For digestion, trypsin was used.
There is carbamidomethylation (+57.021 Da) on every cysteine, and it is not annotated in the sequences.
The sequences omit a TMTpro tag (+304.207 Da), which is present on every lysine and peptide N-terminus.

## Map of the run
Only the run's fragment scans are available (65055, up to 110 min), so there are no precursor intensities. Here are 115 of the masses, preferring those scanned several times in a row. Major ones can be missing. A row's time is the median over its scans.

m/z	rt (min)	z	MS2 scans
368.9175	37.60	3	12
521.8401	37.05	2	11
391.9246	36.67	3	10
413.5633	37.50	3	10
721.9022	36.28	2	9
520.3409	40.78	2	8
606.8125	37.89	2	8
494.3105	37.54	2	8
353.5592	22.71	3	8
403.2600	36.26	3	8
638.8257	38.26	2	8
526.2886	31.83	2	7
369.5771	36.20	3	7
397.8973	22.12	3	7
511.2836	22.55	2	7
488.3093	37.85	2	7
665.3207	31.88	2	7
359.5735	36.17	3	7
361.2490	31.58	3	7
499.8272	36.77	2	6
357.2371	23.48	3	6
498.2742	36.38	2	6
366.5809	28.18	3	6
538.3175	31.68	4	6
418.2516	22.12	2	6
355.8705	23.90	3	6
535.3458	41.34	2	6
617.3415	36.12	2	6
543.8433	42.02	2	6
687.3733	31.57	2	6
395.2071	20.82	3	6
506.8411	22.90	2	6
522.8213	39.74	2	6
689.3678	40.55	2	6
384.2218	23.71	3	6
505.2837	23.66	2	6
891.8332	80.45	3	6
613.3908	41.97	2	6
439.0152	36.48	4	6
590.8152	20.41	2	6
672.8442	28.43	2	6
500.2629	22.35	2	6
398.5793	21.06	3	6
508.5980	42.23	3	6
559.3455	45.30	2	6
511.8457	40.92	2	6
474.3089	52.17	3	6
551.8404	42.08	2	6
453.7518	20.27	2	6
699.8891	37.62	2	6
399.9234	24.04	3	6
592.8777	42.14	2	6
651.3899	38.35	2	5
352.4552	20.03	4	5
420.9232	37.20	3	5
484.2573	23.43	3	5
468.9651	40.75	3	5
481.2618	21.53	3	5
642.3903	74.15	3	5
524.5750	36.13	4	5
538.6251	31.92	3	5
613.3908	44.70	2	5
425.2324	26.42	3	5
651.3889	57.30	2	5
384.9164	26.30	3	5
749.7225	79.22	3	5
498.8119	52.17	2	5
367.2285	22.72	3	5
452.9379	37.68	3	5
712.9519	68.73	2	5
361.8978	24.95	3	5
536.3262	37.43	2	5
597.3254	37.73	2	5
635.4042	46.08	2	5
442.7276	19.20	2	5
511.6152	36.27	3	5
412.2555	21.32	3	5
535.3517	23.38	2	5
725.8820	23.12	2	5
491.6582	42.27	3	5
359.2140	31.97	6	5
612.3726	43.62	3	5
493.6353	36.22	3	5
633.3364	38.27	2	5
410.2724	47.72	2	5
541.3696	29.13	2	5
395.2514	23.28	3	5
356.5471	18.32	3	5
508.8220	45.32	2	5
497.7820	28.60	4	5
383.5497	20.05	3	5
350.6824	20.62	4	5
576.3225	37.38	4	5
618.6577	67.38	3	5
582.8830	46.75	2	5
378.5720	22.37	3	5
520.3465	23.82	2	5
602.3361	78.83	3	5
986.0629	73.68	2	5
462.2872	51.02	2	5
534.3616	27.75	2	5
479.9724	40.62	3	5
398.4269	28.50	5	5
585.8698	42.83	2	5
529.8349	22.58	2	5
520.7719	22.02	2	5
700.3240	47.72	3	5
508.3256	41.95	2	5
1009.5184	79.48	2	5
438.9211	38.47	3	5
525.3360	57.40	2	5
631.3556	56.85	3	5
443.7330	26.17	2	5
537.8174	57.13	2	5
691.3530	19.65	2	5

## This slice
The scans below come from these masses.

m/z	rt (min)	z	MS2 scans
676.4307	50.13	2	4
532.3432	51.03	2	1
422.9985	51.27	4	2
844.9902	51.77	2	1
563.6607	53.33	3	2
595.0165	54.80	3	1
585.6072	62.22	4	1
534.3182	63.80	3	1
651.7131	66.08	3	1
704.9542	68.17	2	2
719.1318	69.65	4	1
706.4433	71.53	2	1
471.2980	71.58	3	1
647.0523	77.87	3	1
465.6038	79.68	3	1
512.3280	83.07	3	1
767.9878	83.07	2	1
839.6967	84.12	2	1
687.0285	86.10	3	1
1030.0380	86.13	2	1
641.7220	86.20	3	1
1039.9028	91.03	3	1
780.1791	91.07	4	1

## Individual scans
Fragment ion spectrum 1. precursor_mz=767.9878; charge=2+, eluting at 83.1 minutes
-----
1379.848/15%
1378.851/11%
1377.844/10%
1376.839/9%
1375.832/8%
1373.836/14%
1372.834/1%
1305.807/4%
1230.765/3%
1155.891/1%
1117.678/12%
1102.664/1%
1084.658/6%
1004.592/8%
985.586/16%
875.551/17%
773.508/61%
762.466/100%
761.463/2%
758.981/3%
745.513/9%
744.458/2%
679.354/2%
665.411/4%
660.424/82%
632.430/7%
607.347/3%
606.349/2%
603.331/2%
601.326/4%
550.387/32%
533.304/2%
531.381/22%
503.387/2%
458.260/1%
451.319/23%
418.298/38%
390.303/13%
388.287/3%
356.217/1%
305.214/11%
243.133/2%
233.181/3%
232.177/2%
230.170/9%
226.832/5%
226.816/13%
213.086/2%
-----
Putative peptide: LLEIPDVK
Confidence: 0.99
Not ruled out: n/a
Fragment matches:
  762.47 y4
  660.42 b3
  773.51 b4
  418.30 b1
  550.39 y2
  451.32 y1
  531.38 b2
  875.55 y5
  985.59 b6
  390.30 a1
  1117.68 y7
  305.21 tag ion
  745.51 a4
  1004.59 y6
  632.43 a3
  1084.66 b7
  665.41 y3
  758.98 prec-H2O++
  213.09 internal PD
  503.39 a2
  744.46 y4-H2O
  243.13 internal LE
  356.22 internal LEI

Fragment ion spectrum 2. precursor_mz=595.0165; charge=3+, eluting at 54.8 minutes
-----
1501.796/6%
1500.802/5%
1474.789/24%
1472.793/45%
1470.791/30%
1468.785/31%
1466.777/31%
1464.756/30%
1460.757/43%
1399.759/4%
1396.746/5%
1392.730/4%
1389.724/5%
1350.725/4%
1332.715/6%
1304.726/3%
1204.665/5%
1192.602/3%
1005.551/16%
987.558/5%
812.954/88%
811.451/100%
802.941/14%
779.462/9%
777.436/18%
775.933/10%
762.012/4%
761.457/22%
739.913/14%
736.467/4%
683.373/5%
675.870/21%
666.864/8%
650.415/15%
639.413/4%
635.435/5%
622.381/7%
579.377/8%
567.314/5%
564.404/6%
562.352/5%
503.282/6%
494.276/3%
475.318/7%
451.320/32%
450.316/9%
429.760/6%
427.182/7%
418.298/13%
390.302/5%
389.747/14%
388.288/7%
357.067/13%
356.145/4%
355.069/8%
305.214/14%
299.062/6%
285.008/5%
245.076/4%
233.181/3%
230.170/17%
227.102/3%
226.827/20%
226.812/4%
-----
Putative peptide: LGFRPEEAQK
Confidence: 0.99
Not ruled out: n/a
Fragment matches:
  451.32 y1
  761.46 b4-NH3
  1005.55 y6
  650.42 y3
  305.21 tag ion
  389.75 b4++
  418.30 b1
  779.46 y4
  579.38 y2
  666.86 b9++
  475.32 b2
  427.18 internal PEEA
  622.38 b3
  503.28 y6++
  1332.72 b9
  429.76 b5-NH3++
  987.56 b6-NH3
  390.30 a1
  567.31 b7++
  562.35 y2-NH3
  1204.67 b8
  683.37 y9++
  356.15 internal PEE
  1304.73 a9
  494.28 b6-NH3++

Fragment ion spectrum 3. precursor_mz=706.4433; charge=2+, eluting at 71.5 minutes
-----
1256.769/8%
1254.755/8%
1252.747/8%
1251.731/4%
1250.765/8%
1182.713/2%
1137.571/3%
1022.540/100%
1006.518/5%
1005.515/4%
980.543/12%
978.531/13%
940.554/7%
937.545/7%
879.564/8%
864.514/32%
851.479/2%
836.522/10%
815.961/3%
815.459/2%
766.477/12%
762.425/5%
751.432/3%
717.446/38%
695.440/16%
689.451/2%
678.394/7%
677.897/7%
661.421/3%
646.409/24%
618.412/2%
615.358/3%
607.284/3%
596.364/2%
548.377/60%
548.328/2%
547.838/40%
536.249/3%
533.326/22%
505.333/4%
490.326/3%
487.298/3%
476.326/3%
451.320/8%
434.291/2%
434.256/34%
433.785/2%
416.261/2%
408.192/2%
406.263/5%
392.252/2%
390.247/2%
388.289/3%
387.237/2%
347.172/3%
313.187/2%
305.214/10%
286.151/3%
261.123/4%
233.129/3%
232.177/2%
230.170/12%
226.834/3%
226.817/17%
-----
Putative peptide: EVIAFPK
Confidence: 0.99
Not ruled out: n/a
Fragment matches:
  548.38 y2
  717.45 b4
  434.26 b1
  864.51 b5
  646.41 b3
  533.33 b2
  695.44 y3
  766.48 y4
  305.21 tag ion
  836.52 a5
  879.56 y5
  451.32 y1
  406.26 a1
  505.33 a2
  434.29 y1-NH3
  618.41 a3
  689.45 a4
Probable co-eluting peptide: EKLDPYFQALQR, charge 3, m/z 706.07; its peaks: y3 416.26, y4 487.30, y5 615.36, y6 762.43, y8 1022.54, y9 1137.57

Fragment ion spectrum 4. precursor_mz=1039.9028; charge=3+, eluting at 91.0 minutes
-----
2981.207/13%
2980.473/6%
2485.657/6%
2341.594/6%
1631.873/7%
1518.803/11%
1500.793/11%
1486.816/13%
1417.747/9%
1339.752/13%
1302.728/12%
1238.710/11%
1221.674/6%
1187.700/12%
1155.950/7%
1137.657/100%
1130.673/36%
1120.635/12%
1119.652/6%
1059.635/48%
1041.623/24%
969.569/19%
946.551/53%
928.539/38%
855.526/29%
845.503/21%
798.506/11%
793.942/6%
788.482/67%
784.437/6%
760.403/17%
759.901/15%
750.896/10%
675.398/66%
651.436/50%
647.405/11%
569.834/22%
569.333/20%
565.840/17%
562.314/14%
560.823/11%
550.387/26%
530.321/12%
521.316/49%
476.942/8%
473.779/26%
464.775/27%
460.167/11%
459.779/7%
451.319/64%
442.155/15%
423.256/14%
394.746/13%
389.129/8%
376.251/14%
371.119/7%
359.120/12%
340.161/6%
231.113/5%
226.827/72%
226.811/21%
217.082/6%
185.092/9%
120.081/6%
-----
Putative peptide: AEGILGTIAGDDTIFTTPANGFTVK
Confidence: 0.99
Not ruled out: n/a
Fragment matches:
  1137.66 y8
  788.48 b5
  675.40 b4
  451.32 y1
  946.55 b7
  651.44 y3
  1059.64 b8
  928.54 b7-H2O
  1130.67 b9
  855.53 y5
  550.39 y2
  1041.62 b8-H2O
  569.83 y8++ M+1
  845.50 b6
  569.33 y8++
  969.57 y6
  376.25 b1
  562.31 b3
  1339.75 y10
  1486.82 y11
  1302.73 b11
  1120.64 y8-NH3
  1187.70 b10
  359.12 internal AGDD
  1500.79 b13-H2O
  798.51 y4
  1518.80 b13
  647.41 a4
  560.82 y8-NH3++
  1238.71 y9
  1417.75 b12
  389.13 internal GDDT
  1631.87 b14
  1119.65 y8-H2O
  120.08 immonium F
  217.08 internal DT
  1221.67 y9-NH3
  340.16 internal PANG

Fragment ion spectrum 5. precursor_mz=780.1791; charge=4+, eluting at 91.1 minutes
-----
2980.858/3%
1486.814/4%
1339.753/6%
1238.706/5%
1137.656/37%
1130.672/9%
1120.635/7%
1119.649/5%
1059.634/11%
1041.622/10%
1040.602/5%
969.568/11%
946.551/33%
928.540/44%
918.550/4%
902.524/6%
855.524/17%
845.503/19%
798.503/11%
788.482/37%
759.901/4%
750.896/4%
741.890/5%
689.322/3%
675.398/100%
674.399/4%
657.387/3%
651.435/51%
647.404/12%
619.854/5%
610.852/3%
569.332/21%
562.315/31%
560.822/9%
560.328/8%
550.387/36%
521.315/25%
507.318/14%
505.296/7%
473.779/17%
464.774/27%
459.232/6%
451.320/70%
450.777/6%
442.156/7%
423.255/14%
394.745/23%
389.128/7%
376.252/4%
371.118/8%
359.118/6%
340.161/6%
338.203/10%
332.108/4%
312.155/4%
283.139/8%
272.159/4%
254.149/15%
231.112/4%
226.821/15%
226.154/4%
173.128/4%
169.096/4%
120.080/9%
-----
Same neutral mass as scan 4, at another charge and at about the same time. The peaks in common include scan 4's y4, y5, y6, y8, y8++, y9, y10 and y11.
Putative peptide: AEGILGTIAGDDTIFTTPANGFTVK
Confidence: 0.99
Not ruled out: n/a
Fragment matches:
  675.40 b4
  451.32 y1
  651.44 y3
  928.54 b7-H2O
  788.48 b5
  1137.66 y8
  550.39 y2
  946.55 b7
  562.32 b3
  569.33 y8++
  845.50 b6
  855.52 y5
  254.15 internal LGT-H2O
  647.40 a4
  969.57 y6
  1059.63 b8
  798.50 y4
  1041.62 b8-H2O
  1130.67 b9
  120.08 immonium F
  560.82 y8-NH3++
  283.14 internal PAN
  560.33 y8-H2O++
  389.13 internal GDDT
  1120.64 y8-NH3
  505.30 b2
  340.16 internal PANG
  359.12 internal AGDD
  1339.75 y10
  1040.60 y7
  1238.71 y9
  619.85 y9++
  1119.65 y8-H2O
  376.25 b1
  1486.81 y11
  332.11 internal DDT
  169.10 internal PA
  272.16 internal LGT
  657.39 b4-H2O
  610.85 y9-H2O++

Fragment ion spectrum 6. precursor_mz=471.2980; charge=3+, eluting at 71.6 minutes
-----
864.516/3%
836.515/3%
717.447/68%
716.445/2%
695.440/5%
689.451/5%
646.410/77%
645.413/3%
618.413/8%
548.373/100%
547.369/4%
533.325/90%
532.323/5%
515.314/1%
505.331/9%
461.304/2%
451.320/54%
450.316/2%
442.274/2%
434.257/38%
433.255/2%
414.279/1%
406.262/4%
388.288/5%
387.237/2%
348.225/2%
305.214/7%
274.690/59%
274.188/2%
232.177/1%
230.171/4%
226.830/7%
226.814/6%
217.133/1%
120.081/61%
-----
Same neutral mass as scan 3, at another charge and at about the same time. The peaks in common include that scan's b1, b2, b3, b4, b5, y1, y2 and y3.
Putative peptide: EVIAFPK
Confidence: 0.99
Not ruled out: n/a
Fragment matches:
  548.37 y2
  533.33 b2
  646.41 b3
  717.45 b4
  120.08 immonium F
  274.69 y2++
  451.32 y1
  434.26 b1
  505.33 a2
  618.41 a3
  305.21 tag ion
  689.45 a4
  695.44 y3
  406.26 a1
  836.52 a5
  864.52 b5
  348.23 y3++
  515.31 b2-H2O

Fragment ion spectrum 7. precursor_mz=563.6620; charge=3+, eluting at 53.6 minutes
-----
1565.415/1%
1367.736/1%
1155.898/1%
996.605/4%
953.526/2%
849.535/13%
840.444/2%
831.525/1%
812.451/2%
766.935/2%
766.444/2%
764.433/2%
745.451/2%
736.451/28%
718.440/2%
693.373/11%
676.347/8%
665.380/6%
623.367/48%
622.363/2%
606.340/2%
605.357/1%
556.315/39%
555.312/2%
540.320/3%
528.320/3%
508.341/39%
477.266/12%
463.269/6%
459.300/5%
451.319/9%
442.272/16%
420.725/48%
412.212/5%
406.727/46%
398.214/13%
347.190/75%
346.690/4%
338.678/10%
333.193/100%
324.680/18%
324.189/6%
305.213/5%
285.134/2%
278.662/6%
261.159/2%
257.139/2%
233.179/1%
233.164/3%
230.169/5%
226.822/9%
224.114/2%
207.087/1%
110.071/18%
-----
Putative peptide: HNHFLLN[+0.9840]GK
Confidence: 0.99
Not ruled out: n/a
Fragment matches:
  347.19 b3++
  623.37 y3
  420.73 b4++
  556.32 b2
  508.34 y2
  736.45 y4
  110.07 immonium H
  442.27 b1
  849.54 y5
  477.27 b5++
  693.37 b3
  338.68 b3-NH3++
  451.32 y1
  676.35 b3-NH3
  665.38 a3
  278.66 b2++
  412.21 b4-NH3++
  305.21 tag ion
  996.61 y6
  528.32 a2
  233.16 internal FL-CO
  257.14 internal HF-CO
  606.34 y3-NH3
  953.53 b5
  718.44 y4-H2O
  840.44 b4
  812.45 a4
  261.16 internal FL
  285.13 internal HF
  605.36 y3-H2O

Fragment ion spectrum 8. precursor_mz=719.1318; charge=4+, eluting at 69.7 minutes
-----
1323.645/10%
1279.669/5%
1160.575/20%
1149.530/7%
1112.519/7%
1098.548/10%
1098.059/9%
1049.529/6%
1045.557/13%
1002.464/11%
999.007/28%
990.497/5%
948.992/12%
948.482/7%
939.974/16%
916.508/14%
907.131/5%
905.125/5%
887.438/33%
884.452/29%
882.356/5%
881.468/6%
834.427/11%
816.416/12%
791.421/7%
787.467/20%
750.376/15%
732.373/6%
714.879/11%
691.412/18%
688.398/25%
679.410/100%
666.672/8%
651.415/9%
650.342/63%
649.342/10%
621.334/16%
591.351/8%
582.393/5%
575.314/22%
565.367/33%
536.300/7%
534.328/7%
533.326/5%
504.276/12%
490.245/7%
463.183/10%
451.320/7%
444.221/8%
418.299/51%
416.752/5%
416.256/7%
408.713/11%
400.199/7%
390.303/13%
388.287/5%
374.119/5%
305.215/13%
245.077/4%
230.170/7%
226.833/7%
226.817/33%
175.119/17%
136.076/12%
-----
Putative peptide: IFNPTTQGEKFDHEGEFIR
Confidence: 0.99
Not ruled out: n/a
Fragment matches:
  679.41 b3
  418.30 b1
  887.44 y7
  565.37 b2
  884.45 y12++
  999.01 y14++
  175.12 y1
  621.33 y5
  939.97 y13-NH3++
  750.38 y6
  390.30 a1
  305.22 tag ion
  948.99 y13++ M+1
  1002.46 y8
  714.88 prec-NH3++++
  463.18 internal EGEF
  651.42 a3
  1098.06 y16++
  444.22 y7++
  948.48 y13++
  1149.53 y9
  791.42 y10++
  732.37 y16+++
  1049.53 y15++
  990.50 y14-NH3++
Probable co-eluting peptide: SSGNPSYDEEVLATIDR, charge 3, m/z 719.69; its peaks: y4 504.28, b3 536.30, y5 575.31, b4 650.34, y6 688.40, y7 787.47, b6 834.43, y8 916.51, y9 1045.56, b8 1112.52, y10 1160.58, y11 1323.65

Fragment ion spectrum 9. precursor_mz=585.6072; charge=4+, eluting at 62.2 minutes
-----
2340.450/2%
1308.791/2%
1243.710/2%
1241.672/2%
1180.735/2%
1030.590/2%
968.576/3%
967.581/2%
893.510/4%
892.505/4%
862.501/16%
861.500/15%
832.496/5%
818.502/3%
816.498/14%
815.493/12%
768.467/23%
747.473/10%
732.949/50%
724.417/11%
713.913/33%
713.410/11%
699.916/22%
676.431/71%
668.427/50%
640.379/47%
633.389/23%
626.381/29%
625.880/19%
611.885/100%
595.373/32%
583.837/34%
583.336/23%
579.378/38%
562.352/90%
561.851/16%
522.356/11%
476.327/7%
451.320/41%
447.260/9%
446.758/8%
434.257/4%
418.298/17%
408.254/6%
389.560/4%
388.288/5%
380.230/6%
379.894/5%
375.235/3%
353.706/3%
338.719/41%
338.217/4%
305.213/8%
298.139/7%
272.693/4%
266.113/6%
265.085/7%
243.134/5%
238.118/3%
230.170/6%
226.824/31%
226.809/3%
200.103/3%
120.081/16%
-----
Putative peptide: LTKGDVLEAQPGAK
Confidence: 0.90
Not ruled out: n/a
Fragment matches:
  611.89 b6++
  562.35 b5++
  676.43 y4
  732.95 b8++
  668.43 b7++
  338.72 y4++
  451.32 y1
  579.38 y3
  768.47 b9++
  418.30 b1
  522.36 y2
  305.21 tag ion
  476.33 b3++
  243.13 internal LE
  832.50 b10++
  200.10 internal AQ

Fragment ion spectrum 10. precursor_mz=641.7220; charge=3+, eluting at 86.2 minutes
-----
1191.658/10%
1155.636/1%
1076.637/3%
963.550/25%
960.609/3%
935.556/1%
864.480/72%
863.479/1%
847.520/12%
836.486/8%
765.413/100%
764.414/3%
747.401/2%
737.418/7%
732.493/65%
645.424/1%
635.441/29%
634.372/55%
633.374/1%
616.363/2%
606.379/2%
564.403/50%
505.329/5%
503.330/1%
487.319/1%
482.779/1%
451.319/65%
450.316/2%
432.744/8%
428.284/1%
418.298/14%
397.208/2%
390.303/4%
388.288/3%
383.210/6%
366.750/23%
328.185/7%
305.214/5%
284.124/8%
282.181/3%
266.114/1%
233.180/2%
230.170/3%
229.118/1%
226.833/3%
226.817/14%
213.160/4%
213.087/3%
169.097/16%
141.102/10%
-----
Putative peptide: ISEMVVLDPALK
Confidence: 0.99
Not ruled out: n/a
Fragment matches:
  765.41 b4
  864.48 b5
  732.49 y4
  451.32 y1
  634.37 b3
  564.40 y2
  635.44 y3
  963.55 b6
  366.75 y4++
  169.10 internal PA
  418.30 b1
  847.52 y5
  1191.66 b8
  141.10 internal PA-CO
  284.12 internal DPA
  836.49 a5
  737.42 a4
  328.19 internal VLD
  305.21 tag ion
  505.33 b2
  390.30 a1
  213.16 internal VL
  1076.64 b7
  282.18 internal PAL
  960.61 y6
  213.09 internal DP
  747.40 b4-H2O
  616.36 b3-H2O
  397.21 internal LDPA
  606.38 a3
  229.12 internal LD
  487.32 b2-H2O
  935.56 a6

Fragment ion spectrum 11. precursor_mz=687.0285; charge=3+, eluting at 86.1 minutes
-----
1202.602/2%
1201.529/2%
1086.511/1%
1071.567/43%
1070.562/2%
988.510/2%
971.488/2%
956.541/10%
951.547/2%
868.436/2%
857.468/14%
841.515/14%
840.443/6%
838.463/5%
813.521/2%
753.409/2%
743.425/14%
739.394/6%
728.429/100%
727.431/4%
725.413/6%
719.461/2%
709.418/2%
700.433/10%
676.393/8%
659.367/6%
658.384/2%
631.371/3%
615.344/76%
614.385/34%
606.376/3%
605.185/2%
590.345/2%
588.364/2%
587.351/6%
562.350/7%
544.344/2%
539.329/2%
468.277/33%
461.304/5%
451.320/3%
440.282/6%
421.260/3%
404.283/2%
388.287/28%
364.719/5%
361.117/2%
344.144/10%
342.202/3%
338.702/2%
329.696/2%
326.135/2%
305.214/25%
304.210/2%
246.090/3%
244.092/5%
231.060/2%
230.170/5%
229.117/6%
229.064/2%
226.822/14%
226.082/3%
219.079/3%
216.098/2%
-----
Putative peptide: YFLLDDMNEKY
Confidence: 0.99
Not ruled out: n/a
Fragment matches:
  728.43 b3
  615.34 b2
  1071.57 b6
  614.39 y2
  468.28 b1
  305.21 tag ion
  743.43 y3
  857.47 y4
  841.52 b4
  700.43 a3
  344.14 internal LDD
  956.54 b5
  676.39 internal NEK
  562.35 internal EK
  587.35 a2
  229.12 internal LD
  440.28 a1
  840.44 y4-NH3
  725.41 y3-H2O
  244.09 internal NE
  342.20 internal LLD
  226.08 internal NE-H2O
  246.09 internal MN
  1202.60 b7
  231.06 internal DD
  971.49 y5-NH3
  216.10 internal NE-CO
  988.51 y5
  1201.53 y7-NH3
  658.38 internal NEK-H2O
  361.12 internal DMN
  813.52 a4
  544.34 internal EK-H2O
  1086.51 y6-NH3

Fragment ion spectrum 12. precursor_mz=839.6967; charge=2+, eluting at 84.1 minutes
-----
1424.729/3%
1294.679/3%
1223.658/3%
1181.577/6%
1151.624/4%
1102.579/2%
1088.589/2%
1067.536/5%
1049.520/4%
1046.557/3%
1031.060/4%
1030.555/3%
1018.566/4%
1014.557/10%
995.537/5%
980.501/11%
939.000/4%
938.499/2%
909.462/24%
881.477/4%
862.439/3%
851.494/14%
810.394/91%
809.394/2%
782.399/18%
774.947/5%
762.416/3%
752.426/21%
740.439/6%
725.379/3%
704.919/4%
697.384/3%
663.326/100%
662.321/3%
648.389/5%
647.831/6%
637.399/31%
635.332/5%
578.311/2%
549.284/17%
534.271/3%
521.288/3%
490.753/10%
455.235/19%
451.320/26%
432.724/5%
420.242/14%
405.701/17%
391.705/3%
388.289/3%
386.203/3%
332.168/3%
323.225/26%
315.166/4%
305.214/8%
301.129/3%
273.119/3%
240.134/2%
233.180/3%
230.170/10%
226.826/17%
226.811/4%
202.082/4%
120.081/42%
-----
Putative peptide: not identified

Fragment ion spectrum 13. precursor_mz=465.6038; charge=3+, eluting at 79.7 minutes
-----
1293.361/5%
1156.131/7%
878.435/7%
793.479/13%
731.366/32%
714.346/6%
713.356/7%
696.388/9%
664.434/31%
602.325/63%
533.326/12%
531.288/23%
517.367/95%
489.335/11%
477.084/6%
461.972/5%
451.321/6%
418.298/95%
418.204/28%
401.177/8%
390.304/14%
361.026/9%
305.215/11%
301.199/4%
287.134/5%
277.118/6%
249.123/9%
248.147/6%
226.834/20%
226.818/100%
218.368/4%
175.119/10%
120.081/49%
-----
Putative peptide: LVFEALNER
Confidence: 0.99
Not ruled out: n/a
Fragment matches:
  517.37 b2
  418.30 b1
  602.33 y5
  120.08 immonium F
  731.37 y6
  664.43 b3
  418.20 y3
  531.29 y4
  390.30 a1
  793.48 b4
  305.22 tag ion
  175.12 y1
  249.12 internal FE-CO
  401.18 y3-NH3
  713.36 y6-H2O
  878.44 y7
  277.12 internal FE
  714.35 y6-NH3
  287.13 y2-NH3

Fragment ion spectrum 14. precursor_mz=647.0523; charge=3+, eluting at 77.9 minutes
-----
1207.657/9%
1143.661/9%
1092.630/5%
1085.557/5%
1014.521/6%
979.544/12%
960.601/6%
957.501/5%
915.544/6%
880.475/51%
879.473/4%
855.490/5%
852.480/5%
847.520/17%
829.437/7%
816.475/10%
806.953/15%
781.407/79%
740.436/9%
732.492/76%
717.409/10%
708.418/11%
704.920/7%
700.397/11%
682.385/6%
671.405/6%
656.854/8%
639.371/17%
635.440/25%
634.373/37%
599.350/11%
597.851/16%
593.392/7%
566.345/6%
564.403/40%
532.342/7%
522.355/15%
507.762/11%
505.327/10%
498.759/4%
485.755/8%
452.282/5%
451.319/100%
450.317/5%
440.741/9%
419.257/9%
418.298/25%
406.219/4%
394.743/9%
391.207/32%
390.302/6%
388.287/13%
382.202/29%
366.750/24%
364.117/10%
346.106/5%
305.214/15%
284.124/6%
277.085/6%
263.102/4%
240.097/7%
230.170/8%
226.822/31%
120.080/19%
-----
Relative to scan 10, this peptide measures about 15.99 Da heavier. Recurring here: scan 10's b3, y1, y2, y3, y4, y4++, y5 and y6. Shifted by that mass: scan 10's b4 to 781.41, b5 to 880.48, b6 to 979.54, b7 to 1092.63, b8 to 1207.66.
Putative peptide: ISEM[+15.9949]VVLDPALK
Confidence: 0.99
Not ruled out: n/a
Fragment matches:
  451.32 y1
  781.41 b4
  732.49 y4
  880.48 b5
  564.40 y2
  634.37 b3
  635.44 y3
  418.30 b1
  366.75 y4++
  847.52 y5
  305.21 tag ion
  979.54 b6
  816.48 b5-CH4SO
  505.33 b2
  717.41 b4-CH4SO
  364.12 internal SEM[+15.9949]
  1207.66 b8
  1143.66 b8-CH4SO
  284.12 internal DPA
  915.54 b6-CH4SO
  960.60 y6
  390.30 a1
  277.09 internal EM[+15.9949]
  852.48 a5
  346.11 internal SEM[+15.9949]-H2O
  1092.63 b7
Probable co-eluting peptide: FFTEQGAFDAAK, charge 3, m/z 647.35; its peaks: y2 522.36, y3 593.39, b2 599.35, b3 700.40, y4 708.42, b4 829.44, y5 855.49, b5 957.50, b6 1014.52, b7 1085.56

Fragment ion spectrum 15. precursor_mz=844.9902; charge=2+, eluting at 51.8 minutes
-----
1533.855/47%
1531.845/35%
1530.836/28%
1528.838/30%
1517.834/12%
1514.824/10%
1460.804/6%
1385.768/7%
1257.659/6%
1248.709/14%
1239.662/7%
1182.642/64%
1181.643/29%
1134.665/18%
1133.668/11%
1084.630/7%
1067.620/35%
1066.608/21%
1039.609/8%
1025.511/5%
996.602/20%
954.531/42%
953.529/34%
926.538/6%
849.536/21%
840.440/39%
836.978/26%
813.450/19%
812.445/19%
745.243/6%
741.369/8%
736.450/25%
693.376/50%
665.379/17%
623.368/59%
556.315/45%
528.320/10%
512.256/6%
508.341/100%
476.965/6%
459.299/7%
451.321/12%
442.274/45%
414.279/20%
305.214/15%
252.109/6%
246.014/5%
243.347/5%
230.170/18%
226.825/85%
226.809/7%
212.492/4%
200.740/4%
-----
The same neutral mass as scan 7, at another charge, but 2 min earlier. The peaks in common include scan 7's b4, b5, y1, y2, y3, y4, y5 and y6.
Putative peptide: HNHFLLN[+0.9840]GK
Confidence: 0.99
Not ruled out: n/a
Fragment matches:
  508.34 y2
  623.37 y3
  693.38 b3
  556.32 b2
  442.27 b1
  840.44 b4
  953.53 b5
  1181.64 b7
  736.45 y4
  849.54 y5
  1066.61 b6
  996.60 y6
  414.28 a1
  813.45 a4 M+1
  812.45 a4
  665.38 a3
  305.21 tag ion
  451.32 y1
  1133.67 y7
  528.32 a2
  252.11 internal NH

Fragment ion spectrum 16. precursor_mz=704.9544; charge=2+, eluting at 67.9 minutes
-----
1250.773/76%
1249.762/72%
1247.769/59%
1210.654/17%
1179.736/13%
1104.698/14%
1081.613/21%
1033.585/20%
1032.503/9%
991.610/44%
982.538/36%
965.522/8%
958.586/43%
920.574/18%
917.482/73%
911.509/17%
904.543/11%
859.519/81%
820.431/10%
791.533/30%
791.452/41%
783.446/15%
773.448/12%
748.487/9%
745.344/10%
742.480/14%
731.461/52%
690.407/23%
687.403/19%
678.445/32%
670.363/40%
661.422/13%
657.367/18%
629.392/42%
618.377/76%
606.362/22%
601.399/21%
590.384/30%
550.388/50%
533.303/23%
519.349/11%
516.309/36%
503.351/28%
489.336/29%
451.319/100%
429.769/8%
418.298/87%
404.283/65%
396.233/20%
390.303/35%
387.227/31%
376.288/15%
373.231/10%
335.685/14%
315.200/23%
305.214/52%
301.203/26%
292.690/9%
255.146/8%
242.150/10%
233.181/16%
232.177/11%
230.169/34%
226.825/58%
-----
Putative peptide: LAELQVK
Confidence: 0.99
Not ruled out: n/a
Fragment matches:
  451.32 y1
  418.30 b1
  859.52 b5
  618.38 b3
  305.21 tag ion
  731.46 b4
  550.39 y2
  991.61 y6
  958.59 b6
  390.30 a1
  678.45 y3
  791.53 y4
  590.38 a3
  489.34 b2
  920.57 y5
  661.42 y3-NH3
Probable co-eluting peptide: LTGNTLEVAQLHSTLGR, charge 3, m/z 705.40; its peaks: b2 519.35, y5 533.30, y6 670.36, b4 690.41, y7 783.45, b5 791.45, b6 904.54, y8 911.51, y9 982.54, b7 1033.59, y10 1081.61, y11 1210.65

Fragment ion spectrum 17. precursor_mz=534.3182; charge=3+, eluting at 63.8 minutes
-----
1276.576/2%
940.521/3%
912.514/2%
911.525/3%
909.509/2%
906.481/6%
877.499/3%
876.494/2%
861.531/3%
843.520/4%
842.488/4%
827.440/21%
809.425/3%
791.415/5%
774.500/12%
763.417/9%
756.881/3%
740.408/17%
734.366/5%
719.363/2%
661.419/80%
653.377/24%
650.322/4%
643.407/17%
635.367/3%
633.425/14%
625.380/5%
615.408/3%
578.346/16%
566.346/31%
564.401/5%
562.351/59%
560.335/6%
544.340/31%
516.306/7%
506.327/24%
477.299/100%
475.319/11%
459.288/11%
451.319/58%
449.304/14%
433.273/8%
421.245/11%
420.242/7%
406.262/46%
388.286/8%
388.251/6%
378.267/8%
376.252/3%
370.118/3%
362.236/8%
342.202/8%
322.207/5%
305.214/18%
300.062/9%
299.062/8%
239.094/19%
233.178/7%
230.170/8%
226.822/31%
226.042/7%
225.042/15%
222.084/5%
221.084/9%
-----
Putative peptide: GLSVLSSSDK
Confidence: 0.99
Not ruled out: n/a
Fragment matches:
  661.42 b4
  562.35 b3
  451.32 y1
  544.34 b3-H2O
  566.35 y2
  653.38 y3
  827.44 y5
  305.21 tag ion
  643.41 b4-H2O
  740.41 y4
  633.43 a4
  774.50 b5
  475.32 b2
  362.24 b1
  843.52 b6-H2O
  861.53 b6
  635.37 y3-H2O
  940.52 y6
  809.43 y5-H2O

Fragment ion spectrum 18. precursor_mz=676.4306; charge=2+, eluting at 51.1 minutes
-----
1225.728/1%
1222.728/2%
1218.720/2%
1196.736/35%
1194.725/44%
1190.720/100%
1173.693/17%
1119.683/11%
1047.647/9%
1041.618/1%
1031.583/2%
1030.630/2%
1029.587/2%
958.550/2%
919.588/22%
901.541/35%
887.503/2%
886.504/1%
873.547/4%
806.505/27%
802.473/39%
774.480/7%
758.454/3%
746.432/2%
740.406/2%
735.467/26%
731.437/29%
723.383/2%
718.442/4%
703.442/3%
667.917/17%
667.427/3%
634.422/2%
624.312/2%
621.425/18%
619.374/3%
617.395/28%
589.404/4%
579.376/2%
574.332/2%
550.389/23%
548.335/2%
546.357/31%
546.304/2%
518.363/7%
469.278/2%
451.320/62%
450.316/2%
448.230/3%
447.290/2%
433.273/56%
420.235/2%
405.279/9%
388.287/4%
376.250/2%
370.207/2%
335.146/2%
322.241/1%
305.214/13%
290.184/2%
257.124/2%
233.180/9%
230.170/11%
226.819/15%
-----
Putative peptide: QLANAVK
Confidence: 0.99
Not ruled out: n/a
Fragment matches:
  451.32 y1
  433.27 b1
  802.47 b5
  901.54 b6
  546.36 b2
  731.44 b4
  617.40 b3
  806.51 y5
  735.47 y4
  550.39 y2
  919.59 y6
  621.43 y3
  667.92 prec-NH3++
  305.21 tag ion
  405.28 a1
  774.48 a5
  518.36 a2
  589.40 a3
  873.55 a6
  718.44 y4-NH3
  667.43 prec-H2O++
  703.44 a4
  257.12 internal ANA
  370.21 internal LANA

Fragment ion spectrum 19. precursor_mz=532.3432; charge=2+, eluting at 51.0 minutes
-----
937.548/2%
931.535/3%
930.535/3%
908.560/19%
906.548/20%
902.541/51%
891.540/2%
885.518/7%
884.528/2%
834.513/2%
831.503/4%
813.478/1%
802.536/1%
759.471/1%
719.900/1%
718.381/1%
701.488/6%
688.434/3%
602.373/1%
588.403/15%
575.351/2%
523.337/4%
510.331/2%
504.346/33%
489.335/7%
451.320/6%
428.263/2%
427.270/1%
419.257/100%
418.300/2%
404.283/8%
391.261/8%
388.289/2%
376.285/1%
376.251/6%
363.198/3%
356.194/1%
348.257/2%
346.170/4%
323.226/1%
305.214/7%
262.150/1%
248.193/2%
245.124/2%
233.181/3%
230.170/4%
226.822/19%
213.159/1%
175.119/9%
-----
Putative peptide: AIVITSR
Confidence: 0.99
Not ruled out: n/a
Fragment matches:
  588.40 b3
  175.12 y1
  489.34 b2
  305.21 tag ion
  701.49 b4
  376.25 b1
  346.17 y3-NH3
  523.34 prec-H2O++
  688.43 y6
  363.20 y3
  245.12 y2-NH3
  575.35 y5
  348.26 a1
  802.54 b5
  262.15 y2

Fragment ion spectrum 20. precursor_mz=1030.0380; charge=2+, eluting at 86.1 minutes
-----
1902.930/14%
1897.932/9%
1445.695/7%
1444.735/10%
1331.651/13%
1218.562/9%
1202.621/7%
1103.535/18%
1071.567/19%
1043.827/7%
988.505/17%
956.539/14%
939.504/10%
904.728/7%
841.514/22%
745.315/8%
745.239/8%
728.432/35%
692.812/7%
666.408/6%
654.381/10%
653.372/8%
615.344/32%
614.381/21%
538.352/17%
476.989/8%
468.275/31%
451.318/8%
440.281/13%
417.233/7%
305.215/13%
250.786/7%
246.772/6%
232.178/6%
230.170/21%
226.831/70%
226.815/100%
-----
The same neutral mass as scan 11, at another charge and at about the same time. Shared peaks include scan 11's b2, b3, b4, b5, b6, b7, y2 and y5.
Putative peptide: YFLLDDMNEKY
Confidence: 0.99
Not ruled out: n/a
Fragment matches:
  728.43 b3
  615.34 b2
  468.28 b1
  841.51 b4
  614.38 y2
  1071.57 b6
  1103.54 y6
  988.51 y5
  956.54 b5
  440.28 a1
  305.22 tag ion
  1331.65 y8
  1444.74 y9
  939.50 b10++
  1218.56 y7
  1202.62 b7
  1445.70 b9

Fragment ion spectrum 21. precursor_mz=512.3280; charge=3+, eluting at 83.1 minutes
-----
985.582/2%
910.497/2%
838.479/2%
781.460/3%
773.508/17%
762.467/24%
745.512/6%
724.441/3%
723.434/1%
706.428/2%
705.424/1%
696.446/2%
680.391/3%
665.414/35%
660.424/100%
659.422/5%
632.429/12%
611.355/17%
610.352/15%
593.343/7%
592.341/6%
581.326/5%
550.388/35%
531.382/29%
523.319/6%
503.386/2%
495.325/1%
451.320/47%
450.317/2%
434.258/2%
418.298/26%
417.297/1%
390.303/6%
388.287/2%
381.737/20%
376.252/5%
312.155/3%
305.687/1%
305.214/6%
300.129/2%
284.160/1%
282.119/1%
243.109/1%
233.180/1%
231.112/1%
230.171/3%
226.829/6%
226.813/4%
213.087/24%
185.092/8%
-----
Same neutral mass as scan 1, at another charge and at about the same time. The peaks in common include that scan's b2, b3, b4, b6, y1, y2, y3 and y4.
Putative peptide: LLEIPDVK
Confidence: 0.99
Not ruled out: n/a
Fragment matches:
  660.42 b3
  451.32 y1
  550.39 y2
  665.41 y3
  531.38 b2
  418.30 b1
  213.09 internal PD
  762.47 y4
  381.74 y4++
  773.51 b4
  632.43 a3
  185.09 internal PD-CO
  390.30 a1
  305.21 tag ion
  745.51 a4
  312.16 internal PDV
  985.58 b6
  503.39 a2

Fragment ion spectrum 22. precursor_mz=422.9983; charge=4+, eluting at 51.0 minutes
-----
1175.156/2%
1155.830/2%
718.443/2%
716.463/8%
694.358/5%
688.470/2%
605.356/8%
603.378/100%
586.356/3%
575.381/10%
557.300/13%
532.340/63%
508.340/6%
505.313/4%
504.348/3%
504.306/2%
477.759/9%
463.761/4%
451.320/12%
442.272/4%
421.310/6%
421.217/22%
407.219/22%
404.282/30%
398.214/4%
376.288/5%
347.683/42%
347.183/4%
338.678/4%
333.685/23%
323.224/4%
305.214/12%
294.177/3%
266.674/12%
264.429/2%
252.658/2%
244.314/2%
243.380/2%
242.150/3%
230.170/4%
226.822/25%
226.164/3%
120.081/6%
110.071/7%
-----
The same neutral mass as scan 7, in a different charge state, but 3 min earlier. A modification may sit on another residue here, which would move the fragments between the two sites. Shared peaks include scan 7's b1, y1 and y2.
Putative peptide: HN[+0.9840]HFLLNGK
Confidence: 0.99
Not ruled out: n/a
Fragment matches:
  347.68 b3++
  421.22 b4++
  557.30 b2
  305.21 tag ion
  451.32 y1
  477.76 b5++
  605.36 y3-NH3
  110.07 immonium H
  120.08 immonium F
  508.34 y2
  694.36 b3
  338.68 b3-H2O++
  442.27 b1
  226.16 y1++
  718.44 y4-NH3

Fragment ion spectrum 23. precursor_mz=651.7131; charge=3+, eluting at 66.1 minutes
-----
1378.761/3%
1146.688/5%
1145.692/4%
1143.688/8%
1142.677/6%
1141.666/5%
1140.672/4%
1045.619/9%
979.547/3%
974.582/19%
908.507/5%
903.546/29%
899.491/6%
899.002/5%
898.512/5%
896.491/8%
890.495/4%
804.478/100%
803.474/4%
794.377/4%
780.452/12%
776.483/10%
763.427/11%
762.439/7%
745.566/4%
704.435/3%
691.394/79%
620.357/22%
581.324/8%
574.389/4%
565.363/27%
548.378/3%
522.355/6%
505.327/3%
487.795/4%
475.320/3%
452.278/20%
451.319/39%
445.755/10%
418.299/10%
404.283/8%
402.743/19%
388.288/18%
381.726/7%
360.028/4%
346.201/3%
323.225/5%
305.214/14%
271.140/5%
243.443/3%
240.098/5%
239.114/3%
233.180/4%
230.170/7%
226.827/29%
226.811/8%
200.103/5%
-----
Putative peptide: LSN[+0.9840]ALVAAQQSNK
Confidence: 0.99
Not ruled out: n/a
Fragment matches:
  804.48 b5
  691.39 b4
  451.32 y1
  903.55 b6
  565.36 y2
  620.36 b3
  974.58 b7
  305.21 tag ion
  780.45 y4
  763.43 y4-NH3
  776.48 a5
  418.30 b1
  445.76 y5-H2O++
  1045.62 b8
  762.44 y4-H2O
  381.73 y4-H2O++
  908.51 y5
  271.14 internal AAQ
  200.10 internal AQ
  890.50 y5-H2O
  979.55 y6
  505.33 b2

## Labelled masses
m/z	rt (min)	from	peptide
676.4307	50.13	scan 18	QLANAVK
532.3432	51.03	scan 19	AIVITSR
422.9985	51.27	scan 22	HN[+0.9840]HFLLNGK
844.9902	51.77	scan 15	HNHFLLN[+0.9840]GK
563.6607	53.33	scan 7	HNHFLLN[+0.9840]GK
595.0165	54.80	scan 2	LGFRPEEAQK
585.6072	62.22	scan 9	LTKGDVLEAQPGAK
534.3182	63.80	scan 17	GLSVLSSSDK
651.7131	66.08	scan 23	LSN[+0.9840]ALVAAQQSNK
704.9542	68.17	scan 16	LAELQVK
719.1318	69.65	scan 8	IFNPTTQGEKFDHEGEFIR
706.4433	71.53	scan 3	EVIAFPK
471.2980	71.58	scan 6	EVIAFPK
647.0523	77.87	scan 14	ISEM[+15.9949]VVLDPALK
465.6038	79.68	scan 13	LVFEALNER
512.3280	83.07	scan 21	LLEIPDVK
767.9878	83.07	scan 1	LLEIPDVK
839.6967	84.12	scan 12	unknown
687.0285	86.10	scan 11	YFLLDDMNEKY
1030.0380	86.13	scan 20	YFLLDDMNEKY
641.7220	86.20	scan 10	ISEMVVLDPALK
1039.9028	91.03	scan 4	AEGILGTIAGDDTIFTTPANGFTVK
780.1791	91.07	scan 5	AEGILGTIAGDDTIFTTPANGFTVK